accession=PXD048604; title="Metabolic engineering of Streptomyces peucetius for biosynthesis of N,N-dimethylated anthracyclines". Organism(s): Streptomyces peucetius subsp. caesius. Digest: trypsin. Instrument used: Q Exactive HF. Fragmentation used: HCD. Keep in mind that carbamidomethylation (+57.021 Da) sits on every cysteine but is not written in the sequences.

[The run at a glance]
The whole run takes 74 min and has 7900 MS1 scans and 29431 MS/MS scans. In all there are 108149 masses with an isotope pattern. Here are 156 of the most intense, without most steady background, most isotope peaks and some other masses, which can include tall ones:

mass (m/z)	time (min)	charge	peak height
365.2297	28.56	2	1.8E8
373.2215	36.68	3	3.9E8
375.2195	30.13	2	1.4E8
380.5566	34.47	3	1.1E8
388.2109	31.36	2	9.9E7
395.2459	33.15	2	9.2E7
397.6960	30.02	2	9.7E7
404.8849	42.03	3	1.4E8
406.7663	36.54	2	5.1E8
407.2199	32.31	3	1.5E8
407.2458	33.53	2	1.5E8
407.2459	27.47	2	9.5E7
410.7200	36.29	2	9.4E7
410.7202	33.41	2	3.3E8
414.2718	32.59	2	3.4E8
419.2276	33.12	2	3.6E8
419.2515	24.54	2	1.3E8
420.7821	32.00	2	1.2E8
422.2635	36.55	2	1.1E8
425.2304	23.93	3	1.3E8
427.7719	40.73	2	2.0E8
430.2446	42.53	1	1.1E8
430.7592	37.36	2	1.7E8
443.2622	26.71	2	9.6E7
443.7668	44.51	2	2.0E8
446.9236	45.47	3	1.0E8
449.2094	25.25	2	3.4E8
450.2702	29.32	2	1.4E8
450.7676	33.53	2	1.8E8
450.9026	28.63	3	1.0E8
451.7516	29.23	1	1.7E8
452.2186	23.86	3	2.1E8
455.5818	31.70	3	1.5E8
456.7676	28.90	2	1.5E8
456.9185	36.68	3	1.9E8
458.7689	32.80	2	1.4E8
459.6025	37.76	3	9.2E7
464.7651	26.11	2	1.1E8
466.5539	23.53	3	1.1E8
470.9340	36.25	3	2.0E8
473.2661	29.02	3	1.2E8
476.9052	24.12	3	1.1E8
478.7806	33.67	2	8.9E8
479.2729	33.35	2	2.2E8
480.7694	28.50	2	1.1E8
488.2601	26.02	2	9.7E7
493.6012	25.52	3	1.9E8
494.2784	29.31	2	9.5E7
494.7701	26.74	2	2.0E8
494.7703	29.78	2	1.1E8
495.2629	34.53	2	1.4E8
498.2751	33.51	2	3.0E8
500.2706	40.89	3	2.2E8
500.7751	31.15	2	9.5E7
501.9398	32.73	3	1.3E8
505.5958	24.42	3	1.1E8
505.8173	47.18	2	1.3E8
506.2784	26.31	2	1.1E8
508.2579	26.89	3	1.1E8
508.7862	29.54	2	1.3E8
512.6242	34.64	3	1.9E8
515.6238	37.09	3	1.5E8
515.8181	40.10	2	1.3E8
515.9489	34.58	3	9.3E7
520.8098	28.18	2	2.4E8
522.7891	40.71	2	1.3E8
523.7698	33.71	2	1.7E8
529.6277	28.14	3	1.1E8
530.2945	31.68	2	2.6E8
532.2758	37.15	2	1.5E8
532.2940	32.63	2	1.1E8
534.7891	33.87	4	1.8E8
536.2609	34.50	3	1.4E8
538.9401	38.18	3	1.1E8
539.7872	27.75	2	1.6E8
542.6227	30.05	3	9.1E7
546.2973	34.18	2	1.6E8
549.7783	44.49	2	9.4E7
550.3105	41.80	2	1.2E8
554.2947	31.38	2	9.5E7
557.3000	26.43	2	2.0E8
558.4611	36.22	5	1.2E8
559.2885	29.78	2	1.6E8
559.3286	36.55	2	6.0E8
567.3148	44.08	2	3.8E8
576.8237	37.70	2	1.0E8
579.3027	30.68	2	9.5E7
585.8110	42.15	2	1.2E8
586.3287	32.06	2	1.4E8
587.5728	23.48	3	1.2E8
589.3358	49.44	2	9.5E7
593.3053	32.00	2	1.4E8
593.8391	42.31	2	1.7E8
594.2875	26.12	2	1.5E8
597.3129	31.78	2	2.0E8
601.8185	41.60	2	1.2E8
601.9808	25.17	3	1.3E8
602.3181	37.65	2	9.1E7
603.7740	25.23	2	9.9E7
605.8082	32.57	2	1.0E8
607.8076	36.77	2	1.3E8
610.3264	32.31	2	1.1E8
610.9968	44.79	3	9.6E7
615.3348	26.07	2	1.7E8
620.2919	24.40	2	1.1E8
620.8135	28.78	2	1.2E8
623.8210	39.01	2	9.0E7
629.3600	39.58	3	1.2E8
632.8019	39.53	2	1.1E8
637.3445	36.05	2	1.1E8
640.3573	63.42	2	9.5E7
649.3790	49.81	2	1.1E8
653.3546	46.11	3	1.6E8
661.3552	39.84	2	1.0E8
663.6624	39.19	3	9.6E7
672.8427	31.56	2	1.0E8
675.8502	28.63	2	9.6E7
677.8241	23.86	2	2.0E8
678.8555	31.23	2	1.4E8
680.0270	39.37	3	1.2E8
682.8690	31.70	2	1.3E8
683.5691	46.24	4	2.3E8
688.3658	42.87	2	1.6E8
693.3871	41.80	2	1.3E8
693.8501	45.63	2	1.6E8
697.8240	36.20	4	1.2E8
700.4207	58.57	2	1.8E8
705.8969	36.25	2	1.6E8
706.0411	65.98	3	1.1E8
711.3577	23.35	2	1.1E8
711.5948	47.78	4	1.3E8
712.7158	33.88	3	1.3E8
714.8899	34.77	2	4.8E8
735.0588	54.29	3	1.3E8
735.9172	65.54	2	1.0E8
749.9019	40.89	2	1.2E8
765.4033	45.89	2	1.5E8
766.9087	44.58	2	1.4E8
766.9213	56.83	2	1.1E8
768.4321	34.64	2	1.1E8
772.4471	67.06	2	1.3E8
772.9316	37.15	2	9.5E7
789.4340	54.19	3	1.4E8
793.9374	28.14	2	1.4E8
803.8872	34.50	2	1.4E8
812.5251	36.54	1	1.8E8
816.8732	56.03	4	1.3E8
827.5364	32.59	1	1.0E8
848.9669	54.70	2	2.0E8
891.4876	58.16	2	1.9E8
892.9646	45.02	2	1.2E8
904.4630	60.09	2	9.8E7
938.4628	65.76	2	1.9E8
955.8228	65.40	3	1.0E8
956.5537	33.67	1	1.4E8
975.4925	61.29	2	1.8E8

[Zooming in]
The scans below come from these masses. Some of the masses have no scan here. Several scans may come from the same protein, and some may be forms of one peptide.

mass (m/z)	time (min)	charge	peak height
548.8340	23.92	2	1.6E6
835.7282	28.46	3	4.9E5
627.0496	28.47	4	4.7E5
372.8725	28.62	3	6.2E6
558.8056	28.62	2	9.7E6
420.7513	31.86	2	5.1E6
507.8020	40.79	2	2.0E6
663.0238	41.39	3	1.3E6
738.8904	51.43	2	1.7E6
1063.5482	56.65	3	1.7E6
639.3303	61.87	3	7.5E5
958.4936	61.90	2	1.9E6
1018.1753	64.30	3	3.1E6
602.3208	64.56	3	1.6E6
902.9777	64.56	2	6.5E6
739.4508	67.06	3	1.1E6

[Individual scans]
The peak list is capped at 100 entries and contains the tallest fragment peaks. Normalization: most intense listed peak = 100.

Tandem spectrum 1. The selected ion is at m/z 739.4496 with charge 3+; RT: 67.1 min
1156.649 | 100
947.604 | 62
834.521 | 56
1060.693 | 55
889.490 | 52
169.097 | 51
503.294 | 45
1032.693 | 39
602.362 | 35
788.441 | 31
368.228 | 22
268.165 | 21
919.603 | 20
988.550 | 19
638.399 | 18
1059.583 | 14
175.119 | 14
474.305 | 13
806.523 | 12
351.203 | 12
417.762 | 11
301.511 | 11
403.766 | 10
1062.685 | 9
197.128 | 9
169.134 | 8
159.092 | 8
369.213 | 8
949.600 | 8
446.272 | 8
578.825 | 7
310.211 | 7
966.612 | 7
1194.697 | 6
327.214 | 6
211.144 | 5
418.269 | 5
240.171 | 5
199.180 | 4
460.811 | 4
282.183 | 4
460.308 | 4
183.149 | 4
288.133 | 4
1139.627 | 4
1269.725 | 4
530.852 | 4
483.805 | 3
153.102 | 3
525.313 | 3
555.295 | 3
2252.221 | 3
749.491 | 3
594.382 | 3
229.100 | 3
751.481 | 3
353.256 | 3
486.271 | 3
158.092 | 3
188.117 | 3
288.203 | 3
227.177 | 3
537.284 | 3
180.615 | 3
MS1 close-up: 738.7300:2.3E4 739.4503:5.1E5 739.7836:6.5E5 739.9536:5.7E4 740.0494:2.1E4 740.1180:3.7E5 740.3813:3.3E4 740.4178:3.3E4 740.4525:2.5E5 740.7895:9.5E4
Annotation: 1156.649 is y11, 947.604 is b9, 834.521 is b8, 1060.693 is b10, 889.490 is y8, 169.097 is PA internal, 503.294 is y5, 1032.693 is a10, 602.362 is y6, 788.441 is y7, 368.228 is b7²⁺, 268.165 is PAV internal, 919.603 is a9, 988.550 is y9, 638.399 is b6, 1059.583 is y10, 175.119 is y1, 474.305 is b9²⁺, 806.523 is a8, 417.762 is b8²⁺, 197.128 is PV internal, 169.134 is PV-CO internal, 159.092 is imm W, 369.213 is PAVT internal, 446.272 is y4, 578.825 is y11²⁺, 310.211 is LPV internal, 327.214 is b3, 211.144 is LP internal, 199.180 is LL-CO internal, 282.183 is LPA internal, 183.149 is LP-CO internal, 288.133 is TW internal, 1139.627 is y11-NH3, 1269.725 is y12, 530.852 is b10²⁺, 153.102 is b2-H2O, 525.313 is b5, 555.295 is PAVTW internal, 486.271 is y5-NH3, 158.092 is y1-NH3, 288.203 is y2, 227.177 is LL internal
Proposed sequence: LGRPTLPVLLPAVTWVGSALR (99%)

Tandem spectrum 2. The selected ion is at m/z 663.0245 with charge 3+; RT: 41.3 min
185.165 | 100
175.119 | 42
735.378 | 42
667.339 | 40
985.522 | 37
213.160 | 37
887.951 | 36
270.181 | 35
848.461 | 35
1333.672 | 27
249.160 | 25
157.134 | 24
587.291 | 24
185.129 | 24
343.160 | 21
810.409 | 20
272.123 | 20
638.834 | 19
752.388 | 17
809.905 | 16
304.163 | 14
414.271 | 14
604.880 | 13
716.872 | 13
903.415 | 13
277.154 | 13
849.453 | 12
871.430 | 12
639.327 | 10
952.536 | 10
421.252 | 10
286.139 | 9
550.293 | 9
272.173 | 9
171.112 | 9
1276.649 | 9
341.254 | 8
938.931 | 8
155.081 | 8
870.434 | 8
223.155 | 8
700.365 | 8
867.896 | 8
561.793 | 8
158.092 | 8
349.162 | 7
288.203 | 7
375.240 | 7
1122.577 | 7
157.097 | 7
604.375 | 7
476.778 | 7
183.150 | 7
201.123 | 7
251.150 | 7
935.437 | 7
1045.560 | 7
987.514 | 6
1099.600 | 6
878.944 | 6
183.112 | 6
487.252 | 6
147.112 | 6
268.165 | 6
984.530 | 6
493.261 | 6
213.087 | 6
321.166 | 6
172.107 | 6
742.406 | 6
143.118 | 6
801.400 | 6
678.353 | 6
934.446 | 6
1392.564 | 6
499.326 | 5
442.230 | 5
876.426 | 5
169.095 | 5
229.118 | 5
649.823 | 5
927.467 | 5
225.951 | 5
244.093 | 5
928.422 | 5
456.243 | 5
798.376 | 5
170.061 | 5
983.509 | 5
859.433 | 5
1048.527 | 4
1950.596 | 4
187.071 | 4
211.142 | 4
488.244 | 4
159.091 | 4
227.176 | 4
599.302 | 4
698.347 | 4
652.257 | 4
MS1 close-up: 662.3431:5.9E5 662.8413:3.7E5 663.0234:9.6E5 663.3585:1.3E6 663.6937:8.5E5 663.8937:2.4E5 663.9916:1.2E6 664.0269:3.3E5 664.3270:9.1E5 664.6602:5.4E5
Annotation: 185.165 is a2, 175.119 is y1, 735.378 is y7, 667.339 is y13²⁺, 985.522 is y9, 213.160 is b2, 887.951 is y18²⁺, 270.181 is b3, 848.461 is y8, 1333.672 is y13, 343.160 is GVDA internal, 810.409 is y16²⁺ isotope, 272.123 is GVD internal, 638.834 is y12²⁺, 752.388 is y15²⁺, 809.905 is y16²⁺, 716.872 is y14²⁺, 421.252 is y3, 286.139 is VDA internal, 550.293 is y4, 171.112 is IG internal, 1276.649 is y12, 155.081 is GP internal, 223.155 is HL-CO internal, 561.793 is y10²⁺, 158.092 is y1-NH3, 349.162 is GPGH internal, 1122.577 is y10, 157.097 is GV internal, 251.150 is HL internal, 878.944 is y18-H2O²⁺, 984.530 is b11-H2O, 493.261 is y9²⁺, 143.118 is IG-CO internal, 801.400 is y16-NH3²⁺, 678.353 is y6, 859.433 is y17²⁺, 187.071 is DA internal, 599.302 is PGHHLG internal
Proposed sequence: VIGVDAVGPGHHLGGAEFVR (99%)

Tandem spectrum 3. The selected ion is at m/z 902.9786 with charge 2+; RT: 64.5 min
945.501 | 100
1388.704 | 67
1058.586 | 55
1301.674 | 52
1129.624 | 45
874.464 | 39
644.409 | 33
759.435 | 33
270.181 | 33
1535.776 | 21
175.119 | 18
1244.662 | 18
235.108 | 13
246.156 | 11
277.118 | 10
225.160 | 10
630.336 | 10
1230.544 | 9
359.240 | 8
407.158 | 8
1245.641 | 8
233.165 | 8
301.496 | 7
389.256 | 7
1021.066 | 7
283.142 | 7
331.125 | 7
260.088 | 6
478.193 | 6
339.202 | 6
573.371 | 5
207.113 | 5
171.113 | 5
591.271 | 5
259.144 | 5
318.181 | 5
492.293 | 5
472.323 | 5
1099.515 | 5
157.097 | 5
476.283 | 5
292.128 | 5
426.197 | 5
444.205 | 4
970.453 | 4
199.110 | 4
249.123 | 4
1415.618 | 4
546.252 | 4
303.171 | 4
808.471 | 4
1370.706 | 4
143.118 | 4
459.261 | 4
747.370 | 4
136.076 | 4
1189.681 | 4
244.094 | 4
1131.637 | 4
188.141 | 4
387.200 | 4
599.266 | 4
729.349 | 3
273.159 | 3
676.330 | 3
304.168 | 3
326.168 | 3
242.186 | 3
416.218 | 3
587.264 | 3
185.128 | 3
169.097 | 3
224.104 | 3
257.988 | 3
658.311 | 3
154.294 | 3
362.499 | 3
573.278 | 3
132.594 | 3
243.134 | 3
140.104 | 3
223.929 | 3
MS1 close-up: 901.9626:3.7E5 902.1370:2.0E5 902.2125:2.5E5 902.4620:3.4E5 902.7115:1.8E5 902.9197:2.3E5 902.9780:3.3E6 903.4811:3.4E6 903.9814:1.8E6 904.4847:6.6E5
Annotation: 945.501 is y9, 1388.704 is y14, 1058.586 is y10, 1301.674 is y13, 1129.624 is y11, 874.464 is y8, 644.409 is y6, 759.435 is y7, 270.181 is b3, 1535.776 is y15, 175.119 is y1, 1244.662 is y12, 235.108 is FS internal, 246.156 is y2, 359.240 is y3, 407.158 is FSGD internal, 331.125 is SGDA internal, 260.088 is SGD internal, 573.371 is y5, 207.113 is FS-CO internal, 171.113 is GI internal, 318.181 is GIF internal, 472.323 is y4, 157.097 is b2, 292.128 is FSG internal, 1370.706 is y14-H2O, 143.118 is GI-CO internal, 747.370 is b8, 244.094 is GDA internal, 729.349 is b8-H2O, 676.330 is b7, 242.186 is a3, 185.128 is AL internal
Proposed sequence: VGIFSGDALADDATLLAR (99%)

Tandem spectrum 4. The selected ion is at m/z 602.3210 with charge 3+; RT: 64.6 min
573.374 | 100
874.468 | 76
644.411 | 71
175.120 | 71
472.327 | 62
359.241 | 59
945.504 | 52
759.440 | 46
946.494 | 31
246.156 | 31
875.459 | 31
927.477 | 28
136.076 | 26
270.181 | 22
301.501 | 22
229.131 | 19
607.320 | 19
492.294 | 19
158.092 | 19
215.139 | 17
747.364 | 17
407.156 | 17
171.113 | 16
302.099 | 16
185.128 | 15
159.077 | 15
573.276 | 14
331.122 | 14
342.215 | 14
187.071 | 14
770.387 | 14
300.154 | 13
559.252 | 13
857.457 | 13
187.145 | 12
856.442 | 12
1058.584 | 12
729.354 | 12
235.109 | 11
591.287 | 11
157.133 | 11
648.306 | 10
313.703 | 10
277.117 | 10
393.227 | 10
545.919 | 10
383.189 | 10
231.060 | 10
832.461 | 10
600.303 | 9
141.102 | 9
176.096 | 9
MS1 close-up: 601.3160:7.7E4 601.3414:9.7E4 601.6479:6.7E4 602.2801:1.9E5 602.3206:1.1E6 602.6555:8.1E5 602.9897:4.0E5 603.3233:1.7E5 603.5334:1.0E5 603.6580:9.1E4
Same neutral mass as scan 3, in a different charge state and at about the same time. The peaks in common include that scan's y3, y4, y5, y6, y7, y8, y9 and y10.
Annotation: 573.374 is y5, 874.468 is y8, 644.411 is y6, 175.120 is y1, 472.327 is y4, 359.241 is y3, 945.504 is y9, 759.440 is y7, 246.156 is y2, 270.181 is b3, 229.131 is y2-NH3, 158.092 is y1-NH3, 215.139 is TL internal, 747.364 is b8, 407.156 is FSGD internal, 171.113 is GI internal, 302.099 is ADD internal, 185.128 is AL internal, 159.077 is DA-CO internal, 342.215 is y3-NH3, 187.071 is DA internal, 300.154 is DAL internal, 187.145 is TL-CO internal, 856.442 is y8-H2O, 1058.584 is y10, 729.354 is b8-H2O, 235.109 is FS internal, 157.133 is AL-CO internal, 313.703 is y6-H2O²⁺, 231.060 is DD internal
Proposed sequence: VGIFSGDALADDATLLAR (99%)

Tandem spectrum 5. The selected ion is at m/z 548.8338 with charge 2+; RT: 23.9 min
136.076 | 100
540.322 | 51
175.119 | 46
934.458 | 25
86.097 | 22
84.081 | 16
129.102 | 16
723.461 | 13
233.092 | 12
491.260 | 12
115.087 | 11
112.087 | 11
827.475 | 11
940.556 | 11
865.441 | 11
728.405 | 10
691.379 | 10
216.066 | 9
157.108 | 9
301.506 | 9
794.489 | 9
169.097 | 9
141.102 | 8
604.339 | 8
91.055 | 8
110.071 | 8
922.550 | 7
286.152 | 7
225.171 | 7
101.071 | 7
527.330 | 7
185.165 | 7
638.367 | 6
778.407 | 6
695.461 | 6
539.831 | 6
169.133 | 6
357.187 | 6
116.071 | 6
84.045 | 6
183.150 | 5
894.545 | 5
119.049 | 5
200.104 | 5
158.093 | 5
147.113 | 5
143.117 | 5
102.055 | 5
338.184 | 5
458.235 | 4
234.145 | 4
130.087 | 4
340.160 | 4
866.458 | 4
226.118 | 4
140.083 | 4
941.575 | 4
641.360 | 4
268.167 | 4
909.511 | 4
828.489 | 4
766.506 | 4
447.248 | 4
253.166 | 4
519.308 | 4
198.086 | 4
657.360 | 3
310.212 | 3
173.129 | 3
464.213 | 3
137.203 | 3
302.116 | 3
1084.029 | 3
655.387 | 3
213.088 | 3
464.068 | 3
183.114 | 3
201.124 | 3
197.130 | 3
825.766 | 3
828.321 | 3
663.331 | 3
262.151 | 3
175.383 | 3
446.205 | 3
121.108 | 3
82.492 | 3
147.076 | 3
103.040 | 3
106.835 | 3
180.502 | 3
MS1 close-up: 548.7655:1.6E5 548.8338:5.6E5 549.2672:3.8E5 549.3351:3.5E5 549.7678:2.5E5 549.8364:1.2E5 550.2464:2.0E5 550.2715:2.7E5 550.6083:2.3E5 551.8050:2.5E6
Annotation: 540.322 is prec-NH3²⁺, 175.119 is y1, 86.097 is imm L/I, 112.087 is imm R-NH3, 827.475 is y8, 940.556 is y9, 728.405 is y7, 157.108 is y1-H2O, 794.489 is b8, 922.550 is b9, 286.152 is y2-NH3, 101.071 is imm Q, 527.330 is b5, 539.831 is prec-H2O²⁺, 357.187 is y3-NH3, 84.045 is imm Q-NH3, 158.093 is y1-NH3, 268.167 is PVA internal, 253.166 is b2-NH3
Proposed sequence: RLVASPVAQR (99%)

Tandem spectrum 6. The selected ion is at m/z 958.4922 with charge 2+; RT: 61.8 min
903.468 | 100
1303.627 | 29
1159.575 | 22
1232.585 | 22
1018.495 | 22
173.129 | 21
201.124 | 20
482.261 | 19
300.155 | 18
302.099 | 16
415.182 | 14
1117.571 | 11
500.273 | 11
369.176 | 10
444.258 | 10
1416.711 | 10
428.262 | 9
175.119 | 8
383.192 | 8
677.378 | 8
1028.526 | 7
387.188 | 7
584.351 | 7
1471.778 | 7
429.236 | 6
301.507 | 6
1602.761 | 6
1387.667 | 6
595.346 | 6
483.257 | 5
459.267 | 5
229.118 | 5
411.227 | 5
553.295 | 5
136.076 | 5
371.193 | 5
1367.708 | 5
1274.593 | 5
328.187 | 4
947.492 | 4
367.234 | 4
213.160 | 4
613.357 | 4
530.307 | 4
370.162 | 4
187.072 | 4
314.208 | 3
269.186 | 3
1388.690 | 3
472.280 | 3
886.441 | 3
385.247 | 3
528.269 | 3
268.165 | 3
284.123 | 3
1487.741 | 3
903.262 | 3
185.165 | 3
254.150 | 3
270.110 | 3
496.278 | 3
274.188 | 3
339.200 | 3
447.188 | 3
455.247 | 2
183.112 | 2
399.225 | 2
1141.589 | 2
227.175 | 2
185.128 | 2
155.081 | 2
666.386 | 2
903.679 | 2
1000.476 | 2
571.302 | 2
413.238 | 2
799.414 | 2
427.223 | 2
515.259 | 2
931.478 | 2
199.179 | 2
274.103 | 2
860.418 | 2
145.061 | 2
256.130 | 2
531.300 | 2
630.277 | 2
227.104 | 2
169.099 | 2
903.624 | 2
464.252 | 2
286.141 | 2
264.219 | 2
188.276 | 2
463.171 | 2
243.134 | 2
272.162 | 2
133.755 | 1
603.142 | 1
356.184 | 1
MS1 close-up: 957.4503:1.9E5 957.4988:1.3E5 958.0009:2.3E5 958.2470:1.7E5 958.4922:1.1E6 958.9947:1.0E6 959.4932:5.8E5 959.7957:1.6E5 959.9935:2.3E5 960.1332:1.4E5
Annotation: 903.468 is y8, 1303.627 is y12, 1232.585 is y11, 1018.495 is y9, 173.129 is a2, 201.124 is b2, 482.261 is b5-H2O, 300.155 is IDA internal, 1117.571 is y10, 500.273 is b5, 1416.711 is y13, 175.119 is y1, 677.378 is y6, 429.236 is b4, 1602.761 is y15, 595.346 is b6-H2O, 459.267 is y4, 229.118 is ID internal, 411.227 is b4-H2O, 371.193 is DALA internal, 328.187 is VID internal, 213.160 is VI internal, 613.357 is b6, 530.307 is y5, 187.072 is DA internal, 314.208 is b3, 472.280 is a5, 886.441 is y8-NH3, 1487.741 is y14, 185.165 is VI-CO internal, 274.188 is y2, 183.112 is b2-H2O, 399.225 is VIDA internal, 185.128 is AL internal, 666.386 is b7-H2O, 1000.476 is y9-H2O, 413.238 is IDAL internal, 799.414 is b8, 227.104 is PE internal, 286.141 is ADV internal
Proposed sequence: TVIDALADVDPEFAGQVR (99%)

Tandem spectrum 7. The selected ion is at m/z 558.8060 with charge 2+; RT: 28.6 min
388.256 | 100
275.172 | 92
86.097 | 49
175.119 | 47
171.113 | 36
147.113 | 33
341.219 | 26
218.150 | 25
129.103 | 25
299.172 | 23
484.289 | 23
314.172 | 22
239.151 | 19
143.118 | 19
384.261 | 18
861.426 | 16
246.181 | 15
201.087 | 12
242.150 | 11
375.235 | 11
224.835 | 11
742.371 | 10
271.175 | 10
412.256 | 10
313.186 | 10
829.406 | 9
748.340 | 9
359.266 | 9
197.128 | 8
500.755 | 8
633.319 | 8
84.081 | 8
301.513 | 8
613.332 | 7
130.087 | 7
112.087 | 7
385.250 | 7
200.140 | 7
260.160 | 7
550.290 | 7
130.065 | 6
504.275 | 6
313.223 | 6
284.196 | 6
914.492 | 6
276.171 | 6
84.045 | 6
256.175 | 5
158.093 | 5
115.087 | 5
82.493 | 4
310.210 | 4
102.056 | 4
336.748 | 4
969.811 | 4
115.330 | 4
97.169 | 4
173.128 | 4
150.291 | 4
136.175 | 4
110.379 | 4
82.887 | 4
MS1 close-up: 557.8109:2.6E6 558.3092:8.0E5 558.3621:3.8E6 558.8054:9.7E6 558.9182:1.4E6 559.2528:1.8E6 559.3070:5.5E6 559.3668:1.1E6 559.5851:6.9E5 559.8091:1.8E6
Annotation: 86.097 is imm L/I, 175.119 is y1, 484.289 is b4, 239.151 is b2-NH3, 861.426 is y7, 375.235 is y3, 742.371 is b6, 271.175 is y2-NH3, 829.406 is b7, 748.340 is y6, 500.755 is y8-NH3²⁺, 633.319 is y5, 613.332 is b5, 112.087 is imm R-NH3, 550.290 is prec-NH3²⁺, 504.275 is y4, 84.045 is imm E-H2O, 256.175 is b2, 158.093 is y1-NH3, 102.056 is imm E
Proposed sequence: VRLDEESLR (99%)

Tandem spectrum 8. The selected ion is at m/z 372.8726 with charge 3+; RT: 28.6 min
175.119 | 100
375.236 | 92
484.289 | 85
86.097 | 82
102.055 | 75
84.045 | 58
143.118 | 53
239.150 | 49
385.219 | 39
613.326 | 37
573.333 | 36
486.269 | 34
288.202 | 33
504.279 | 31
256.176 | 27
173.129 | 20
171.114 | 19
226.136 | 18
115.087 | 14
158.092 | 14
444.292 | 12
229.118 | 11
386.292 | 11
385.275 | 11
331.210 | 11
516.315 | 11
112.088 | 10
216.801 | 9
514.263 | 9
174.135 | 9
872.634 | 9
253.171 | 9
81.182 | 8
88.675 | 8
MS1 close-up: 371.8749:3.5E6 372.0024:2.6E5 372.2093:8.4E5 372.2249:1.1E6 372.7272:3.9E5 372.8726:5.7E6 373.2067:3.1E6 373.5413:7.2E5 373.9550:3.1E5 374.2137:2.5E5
Same neutral mass as scan 7, at another charge and at about the same time. Shared peaks include that scan's b2, b4, b5, y1, y3 and y4.
Annotation: 175.119 is y1, 375.236 is y3, 484.289 is b4, 86.097 is imm L/I, 102.055 is imm E, 84.045 is imm E-H2O, 239.150 is b2-NH3, 385.219 is RLD internal, 613.326 is b5, 486.269 is y4-H2O, 288.202 is y2, 504.279 is y4, 256.176 is b2, 158.092 is y1-NH3, 229.118 is LD internal, 112.088 is imm R-NH3, 514.263 is RLDE internal
Proposed sequence: VRLDEESLR (99%)

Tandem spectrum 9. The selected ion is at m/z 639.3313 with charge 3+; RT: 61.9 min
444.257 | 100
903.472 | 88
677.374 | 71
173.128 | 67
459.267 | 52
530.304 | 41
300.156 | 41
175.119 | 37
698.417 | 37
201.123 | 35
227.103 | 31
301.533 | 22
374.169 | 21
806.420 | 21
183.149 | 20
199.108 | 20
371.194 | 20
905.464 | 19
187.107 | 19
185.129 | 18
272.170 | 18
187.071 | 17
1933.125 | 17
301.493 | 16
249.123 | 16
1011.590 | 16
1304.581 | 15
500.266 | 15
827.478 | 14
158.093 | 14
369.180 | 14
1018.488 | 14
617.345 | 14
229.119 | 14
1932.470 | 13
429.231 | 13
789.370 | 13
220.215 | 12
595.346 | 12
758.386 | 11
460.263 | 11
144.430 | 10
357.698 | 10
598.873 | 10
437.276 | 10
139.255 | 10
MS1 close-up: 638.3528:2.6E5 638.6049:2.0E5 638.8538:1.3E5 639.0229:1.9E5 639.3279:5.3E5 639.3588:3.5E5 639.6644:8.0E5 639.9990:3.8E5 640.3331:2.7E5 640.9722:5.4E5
The same neutral mass as scan 6, in a different charge state and at about the same time. Recurring here: scan 6's b4, b5, y1, y4, y5, y6, y8 and y9.
Annotation: 903.472 is y8, 677.374 is y6, 173.128 is a2, 459.267 is y4, 530.304 is y5, 300.156 is IDA internal, 175.119 is y1, 201.123 is b2, 227.103 is PE internal, 374.169 is PEF internal, 806.420 is y7, 199.108 is PE-CO internal, 371.194 is DALA internal, 185.129 is AL internal, 187.071 is DA internal, 500.266 is b5, 158.093 is y1-NH3, 1018.488 is y9, 229.119 is ID internal, 429.231 is b4, 595.346 is b6-H2O
Proposed sequence: TVIDALADVDPEFAGQVR (99%)

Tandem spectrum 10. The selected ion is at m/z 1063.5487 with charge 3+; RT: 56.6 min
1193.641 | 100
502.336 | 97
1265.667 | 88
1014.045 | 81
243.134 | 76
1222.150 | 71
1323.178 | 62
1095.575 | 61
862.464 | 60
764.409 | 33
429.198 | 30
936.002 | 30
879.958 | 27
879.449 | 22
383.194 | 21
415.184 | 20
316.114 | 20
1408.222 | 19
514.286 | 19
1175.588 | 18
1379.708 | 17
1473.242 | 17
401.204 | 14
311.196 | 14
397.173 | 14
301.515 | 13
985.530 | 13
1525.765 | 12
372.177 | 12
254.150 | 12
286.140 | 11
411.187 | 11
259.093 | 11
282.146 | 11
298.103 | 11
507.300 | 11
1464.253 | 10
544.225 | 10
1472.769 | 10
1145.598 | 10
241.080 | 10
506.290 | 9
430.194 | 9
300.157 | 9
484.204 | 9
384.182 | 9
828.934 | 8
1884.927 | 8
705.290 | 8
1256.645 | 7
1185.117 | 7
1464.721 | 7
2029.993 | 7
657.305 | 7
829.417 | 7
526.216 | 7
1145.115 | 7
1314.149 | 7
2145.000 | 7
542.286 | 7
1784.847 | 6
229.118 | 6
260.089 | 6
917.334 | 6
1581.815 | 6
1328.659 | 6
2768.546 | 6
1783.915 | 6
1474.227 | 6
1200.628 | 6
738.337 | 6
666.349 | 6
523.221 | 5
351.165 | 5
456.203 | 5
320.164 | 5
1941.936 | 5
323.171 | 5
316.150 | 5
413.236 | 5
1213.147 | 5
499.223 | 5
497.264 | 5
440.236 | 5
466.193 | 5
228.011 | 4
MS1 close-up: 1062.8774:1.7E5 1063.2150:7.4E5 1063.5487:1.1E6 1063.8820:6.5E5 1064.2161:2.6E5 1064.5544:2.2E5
Annotation: 1193.641 is y22²⁺, 502.336 is y4, 1265.667 is y24²⁺, 1014.045 is y19²⁺, 243.134 is b2, 1222.150 is y23²⁺, 1323.178 is y25²⁺, 1095.575 is y20²⁺, 862.464 is y8, 764.409 is y14²⁺, 429.198 is b4, 936.002 is y17²⁺, 879.958 is y16²⁺ isotope, 879.449 is y16²⁺, 415.184 is EGLD internal, 316.114 is EEG internal, 1408.222 is y27²⁺, 514.286 is a5, 1175.588 is y11, 1379.708 is y26²⁺, 401.204 is a4, 985.530 is y18²⁺, 372.177 is b3, 254.150 is GPV internal, 286.140 is GLD internal, 411.187 is b4-H2O, 259.093 is EE internal, 282.146 is EGL-H2O internal, 298.103 is EEG-H2O internal, 1464.253 is y28-NH3²⁺, 1472.769 is y28²⁺, 241.080 is EE-H2O internal, 300.157 is EGL internal, 828.934 is y15²⁺, 1256.645 is y24-H2O²⁺, 1185.117 is y22-NH3²⁺, 657.305 is b6, 1145.115 is y21²⁺, 1314.149 is y25-H2O²⁺, 542.286 is b5, 229.118 is LD internal, 260.089 is DSG internal, 666.349 is y12²⁺, 320.164 is VYG internal, 316.150 is LDS internal, 1213.147 is y23-H2O²⁺
Proposed sequence: IEEGLDSGPVYGVITEPVRPTDTSGDLLTR selected as M+2 (99%)

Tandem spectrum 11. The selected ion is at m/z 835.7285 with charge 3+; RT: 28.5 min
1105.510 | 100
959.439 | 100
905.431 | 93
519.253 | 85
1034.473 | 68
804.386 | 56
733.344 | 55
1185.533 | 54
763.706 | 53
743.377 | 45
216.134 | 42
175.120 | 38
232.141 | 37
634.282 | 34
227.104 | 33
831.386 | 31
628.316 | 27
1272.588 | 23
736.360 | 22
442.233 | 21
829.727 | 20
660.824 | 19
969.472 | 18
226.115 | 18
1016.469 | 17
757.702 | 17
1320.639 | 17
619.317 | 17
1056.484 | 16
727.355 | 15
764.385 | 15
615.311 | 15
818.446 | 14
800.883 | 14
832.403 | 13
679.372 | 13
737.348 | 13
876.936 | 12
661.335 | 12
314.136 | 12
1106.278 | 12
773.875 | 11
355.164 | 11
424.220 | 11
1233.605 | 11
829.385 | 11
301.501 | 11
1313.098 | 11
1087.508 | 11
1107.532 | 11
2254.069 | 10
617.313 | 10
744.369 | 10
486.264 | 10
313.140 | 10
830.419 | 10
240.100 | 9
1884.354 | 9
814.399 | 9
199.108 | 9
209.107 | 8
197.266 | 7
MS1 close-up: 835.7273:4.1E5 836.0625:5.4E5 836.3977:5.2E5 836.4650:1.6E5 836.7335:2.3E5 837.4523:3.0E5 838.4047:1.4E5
Annotation: 1105.510 is y11, 959.439 is b8, 905.431 is y9, 519.253 is y5, 1034.473 is y10, 804.386 is y8, 733.344 is y7, 1185.533 is b10, 763.706 is y21³⁺, 216.134 is SK internal, 175.120 is y1, 232.141 is y2, 634.282 is y6, 227.104 is PE internal, 831.386 is b7, 1272.588 is b11, 736.360 is b13²⁺, 442.233 is PESK internal, 829.727 is prec-H2O³⁺, 660.824 is y13²⁺, 1016.469 is y10-H2O, 1320.639 is y13, 1056.484 is b9, 727.355 is b13-H2O²⁺, 800.883 is b14²⁺, 314.136 is PES internal, 773.875 is y15²⁺, 355.164 is EQP internal, 1233.605 is y12, 829.385 is y16-NH3²⁺, 1087.508 is y11-H2O, 617.313 is y12²⁺, 486.264 is VRTE internal, 199.108 is PE-CO internal
Proposed sequence: TDVRTEEQPESKAETAVDSAEGR (99%)

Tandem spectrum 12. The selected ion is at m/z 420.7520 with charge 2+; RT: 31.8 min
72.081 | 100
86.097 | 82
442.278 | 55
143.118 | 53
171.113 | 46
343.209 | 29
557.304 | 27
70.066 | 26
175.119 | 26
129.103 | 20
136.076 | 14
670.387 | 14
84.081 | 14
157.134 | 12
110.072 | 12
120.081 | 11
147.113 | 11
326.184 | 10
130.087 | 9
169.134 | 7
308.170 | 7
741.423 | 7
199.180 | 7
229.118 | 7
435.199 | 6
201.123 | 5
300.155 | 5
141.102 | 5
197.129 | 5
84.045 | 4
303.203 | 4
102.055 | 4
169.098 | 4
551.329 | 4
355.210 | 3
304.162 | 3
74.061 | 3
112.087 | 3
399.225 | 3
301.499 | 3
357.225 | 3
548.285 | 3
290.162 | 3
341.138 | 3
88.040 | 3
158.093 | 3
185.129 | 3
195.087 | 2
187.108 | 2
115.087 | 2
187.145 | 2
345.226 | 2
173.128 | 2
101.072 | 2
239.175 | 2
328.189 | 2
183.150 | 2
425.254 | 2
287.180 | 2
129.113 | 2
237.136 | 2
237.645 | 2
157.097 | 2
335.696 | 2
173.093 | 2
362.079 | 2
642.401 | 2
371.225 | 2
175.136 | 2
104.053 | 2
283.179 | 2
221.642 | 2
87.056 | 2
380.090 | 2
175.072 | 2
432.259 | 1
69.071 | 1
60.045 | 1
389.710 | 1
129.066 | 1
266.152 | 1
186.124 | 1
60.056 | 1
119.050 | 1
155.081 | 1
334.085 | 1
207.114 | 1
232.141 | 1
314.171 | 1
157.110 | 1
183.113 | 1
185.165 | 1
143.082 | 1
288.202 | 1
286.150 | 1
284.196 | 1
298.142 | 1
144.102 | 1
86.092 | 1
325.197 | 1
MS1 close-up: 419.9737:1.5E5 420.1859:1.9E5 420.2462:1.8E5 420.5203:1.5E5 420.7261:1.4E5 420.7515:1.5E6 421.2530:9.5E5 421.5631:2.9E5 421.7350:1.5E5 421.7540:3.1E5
Annotation: 72.081 is imm V, 86.097 is imm L/I, 442.278 is y4, 143.118 is a2, 171.113 is b2, 343.209 is y3, 557.304 is y5, 70.066 is imm P, 175.119 is y1, 670.387 is y6, 157.134 is AL-CO internal, 326.184 is y3-NH3, 169.134 is VP-CO internal, 741.423 is y7, 229.118 is LD internal, 201.123 is LD-CO internal, 300.155 is ALD internal, 141.102 is PA-CO internal, 197.129 is VP internal, 169.098 is PA internal, 112.087 is imm R-NH3, 399.225 is b4, 88.040 is imm D, 158.093 is y1-NH3, 185.129 is AL internal, 328.189 is LDV internal, 425.254 is y4-NH3, 129.113 is imm R, 335.696 is y6²⁺, 221.642 is y4²⁺, 157.110 is y1-H2O, 284.196 is b3, 325.197 is y3-H2O
Proposed sequence: VALDVPAR (99%)

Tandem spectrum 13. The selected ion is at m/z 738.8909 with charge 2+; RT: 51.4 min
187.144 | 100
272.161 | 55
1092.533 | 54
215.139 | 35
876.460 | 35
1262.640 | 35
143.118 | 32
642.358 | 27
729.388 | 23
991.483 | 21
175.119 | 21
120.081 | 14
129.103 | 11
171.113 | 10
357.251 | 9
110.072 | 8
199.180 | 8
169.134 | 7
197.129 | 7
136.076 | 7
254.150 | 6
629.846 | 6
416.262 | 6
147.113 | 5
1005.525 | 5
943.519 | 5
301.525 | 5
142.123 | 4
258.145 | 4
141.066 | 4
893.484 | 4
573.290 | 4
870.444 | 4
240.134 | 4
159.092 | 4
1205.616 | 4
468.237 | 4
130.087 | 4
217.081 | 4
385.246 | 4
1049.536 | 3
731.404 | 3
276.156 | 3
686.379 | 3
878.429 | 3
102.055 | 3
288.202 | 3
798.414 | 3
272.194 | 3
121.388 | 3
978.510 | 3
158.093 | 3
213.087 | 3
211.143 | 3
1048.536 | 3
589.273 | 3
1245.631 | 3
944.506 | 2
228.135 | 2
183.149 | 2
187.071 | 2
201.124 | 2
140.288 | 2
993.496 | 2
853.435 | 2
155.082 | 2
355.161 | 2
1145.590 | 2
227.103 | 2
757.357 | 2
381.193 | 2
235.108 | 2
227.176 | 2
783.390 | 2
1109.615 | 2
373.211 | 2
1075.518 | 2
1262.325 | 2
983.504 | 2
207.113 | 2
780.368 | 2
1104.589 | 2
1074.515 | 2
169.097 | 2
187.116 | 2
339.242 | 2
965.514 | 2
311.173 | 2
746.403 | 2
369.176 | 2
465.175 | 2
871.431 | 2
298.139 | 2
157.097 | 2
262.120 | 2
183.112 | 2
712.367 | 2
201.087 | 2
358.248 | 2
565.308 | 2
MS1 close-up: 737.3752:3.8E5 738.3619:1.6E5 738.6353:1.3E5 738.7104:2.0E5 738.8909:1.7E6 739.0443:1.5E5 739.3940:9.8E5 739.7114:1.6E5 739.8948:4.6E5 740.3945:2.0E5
Annotation: 187.144 is a2, 272.161 is b3, 1092.533 is y9, 215.139 is b2, 876.460 is y7, 1262.640 is y11, 143.118 is IG-CO internal, 642.358 is y5, 729.388 is y6, 991.483 is y8, 175.119 is y1, 120.081 is imm F, 171.113 is IG internal, 357.251 is a4, 197.129 is b2-H2O, 254.150 is b3-H2O, 416.262 is y3, 1205.616 is y10, 217.081 is TD internal, 385.246 is b4, 102.055 is imm E, 288.202 is y2, 158.093 is y1-NH3, 355.161 is PEQ internal, 227.103 is PE internal, 235.108 is FS internal, 1075.518 is y9-H2O isotope, 207.113 is FS-CO internal, 1074.515 is y9-H2O, 712.367 is y6-NH3
Proposed sequence: TIGITDFSPEQIR (99%)

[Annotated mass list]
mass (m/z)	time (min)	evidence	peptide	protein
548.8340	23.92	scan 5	RLVASPVAQR	fmt
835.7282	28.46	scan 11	TDVRTEEQPESKAETAVDSAEGR	-
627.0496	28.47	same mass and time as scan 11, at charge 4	TDVRTEEQPESKAETAVDSAEGR	-
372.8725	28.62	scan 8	VRLDEESLR	-
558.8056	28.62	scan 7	VRLDEESLR	-
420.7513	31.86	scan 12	VALDVPAR	fmt
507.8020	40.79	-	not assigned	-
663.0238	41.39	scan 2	VIGVDAVGPGHHLGGAEFVR	NAD-dependent epimerase/dehydratase family protein (A0ABY6ICS0)
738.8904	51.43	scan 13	TIGITDFSPEQIR	NAD-dependent epimerase/dehydratase family protein (A0ABY6ICS0)
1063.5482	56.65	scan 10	IEEGLDSGPVYGVITEPVRPTDTSGDLLTR selected as M+2	fmt
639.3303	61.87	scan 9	TVIDALADVDPEFAGQVR	-
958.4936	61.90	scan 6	TVIDALADVDPEFAGQVR	-
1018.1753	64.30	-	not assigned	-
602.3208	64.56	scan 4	VGIFSGDALADDATLLAR	-
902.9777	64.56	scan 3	VGIFSGDALADDATLLAR	-
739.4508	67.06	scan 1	LGRPTLPVLLPAVTWVGSALR	NAD-dependent epimerase/dehydratase family protein (A0ABY6ICS0)

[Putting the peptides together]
- Scans 1, 2 and 13: 3 peptides of NAD-dependent epimerase/dehydratase family protein (OGH68_20755, A0ABY6ICS0). These scans cover residues 31-50 and 250-283 of its 370 residues.
- Scans 5, 10 and 12: 3 peptides of Methionyl-tRNA formyltransferase (fmt, A0ABY6I254). These scans cover residues 43-52, 95-102 and 139-168 of its 314 residues.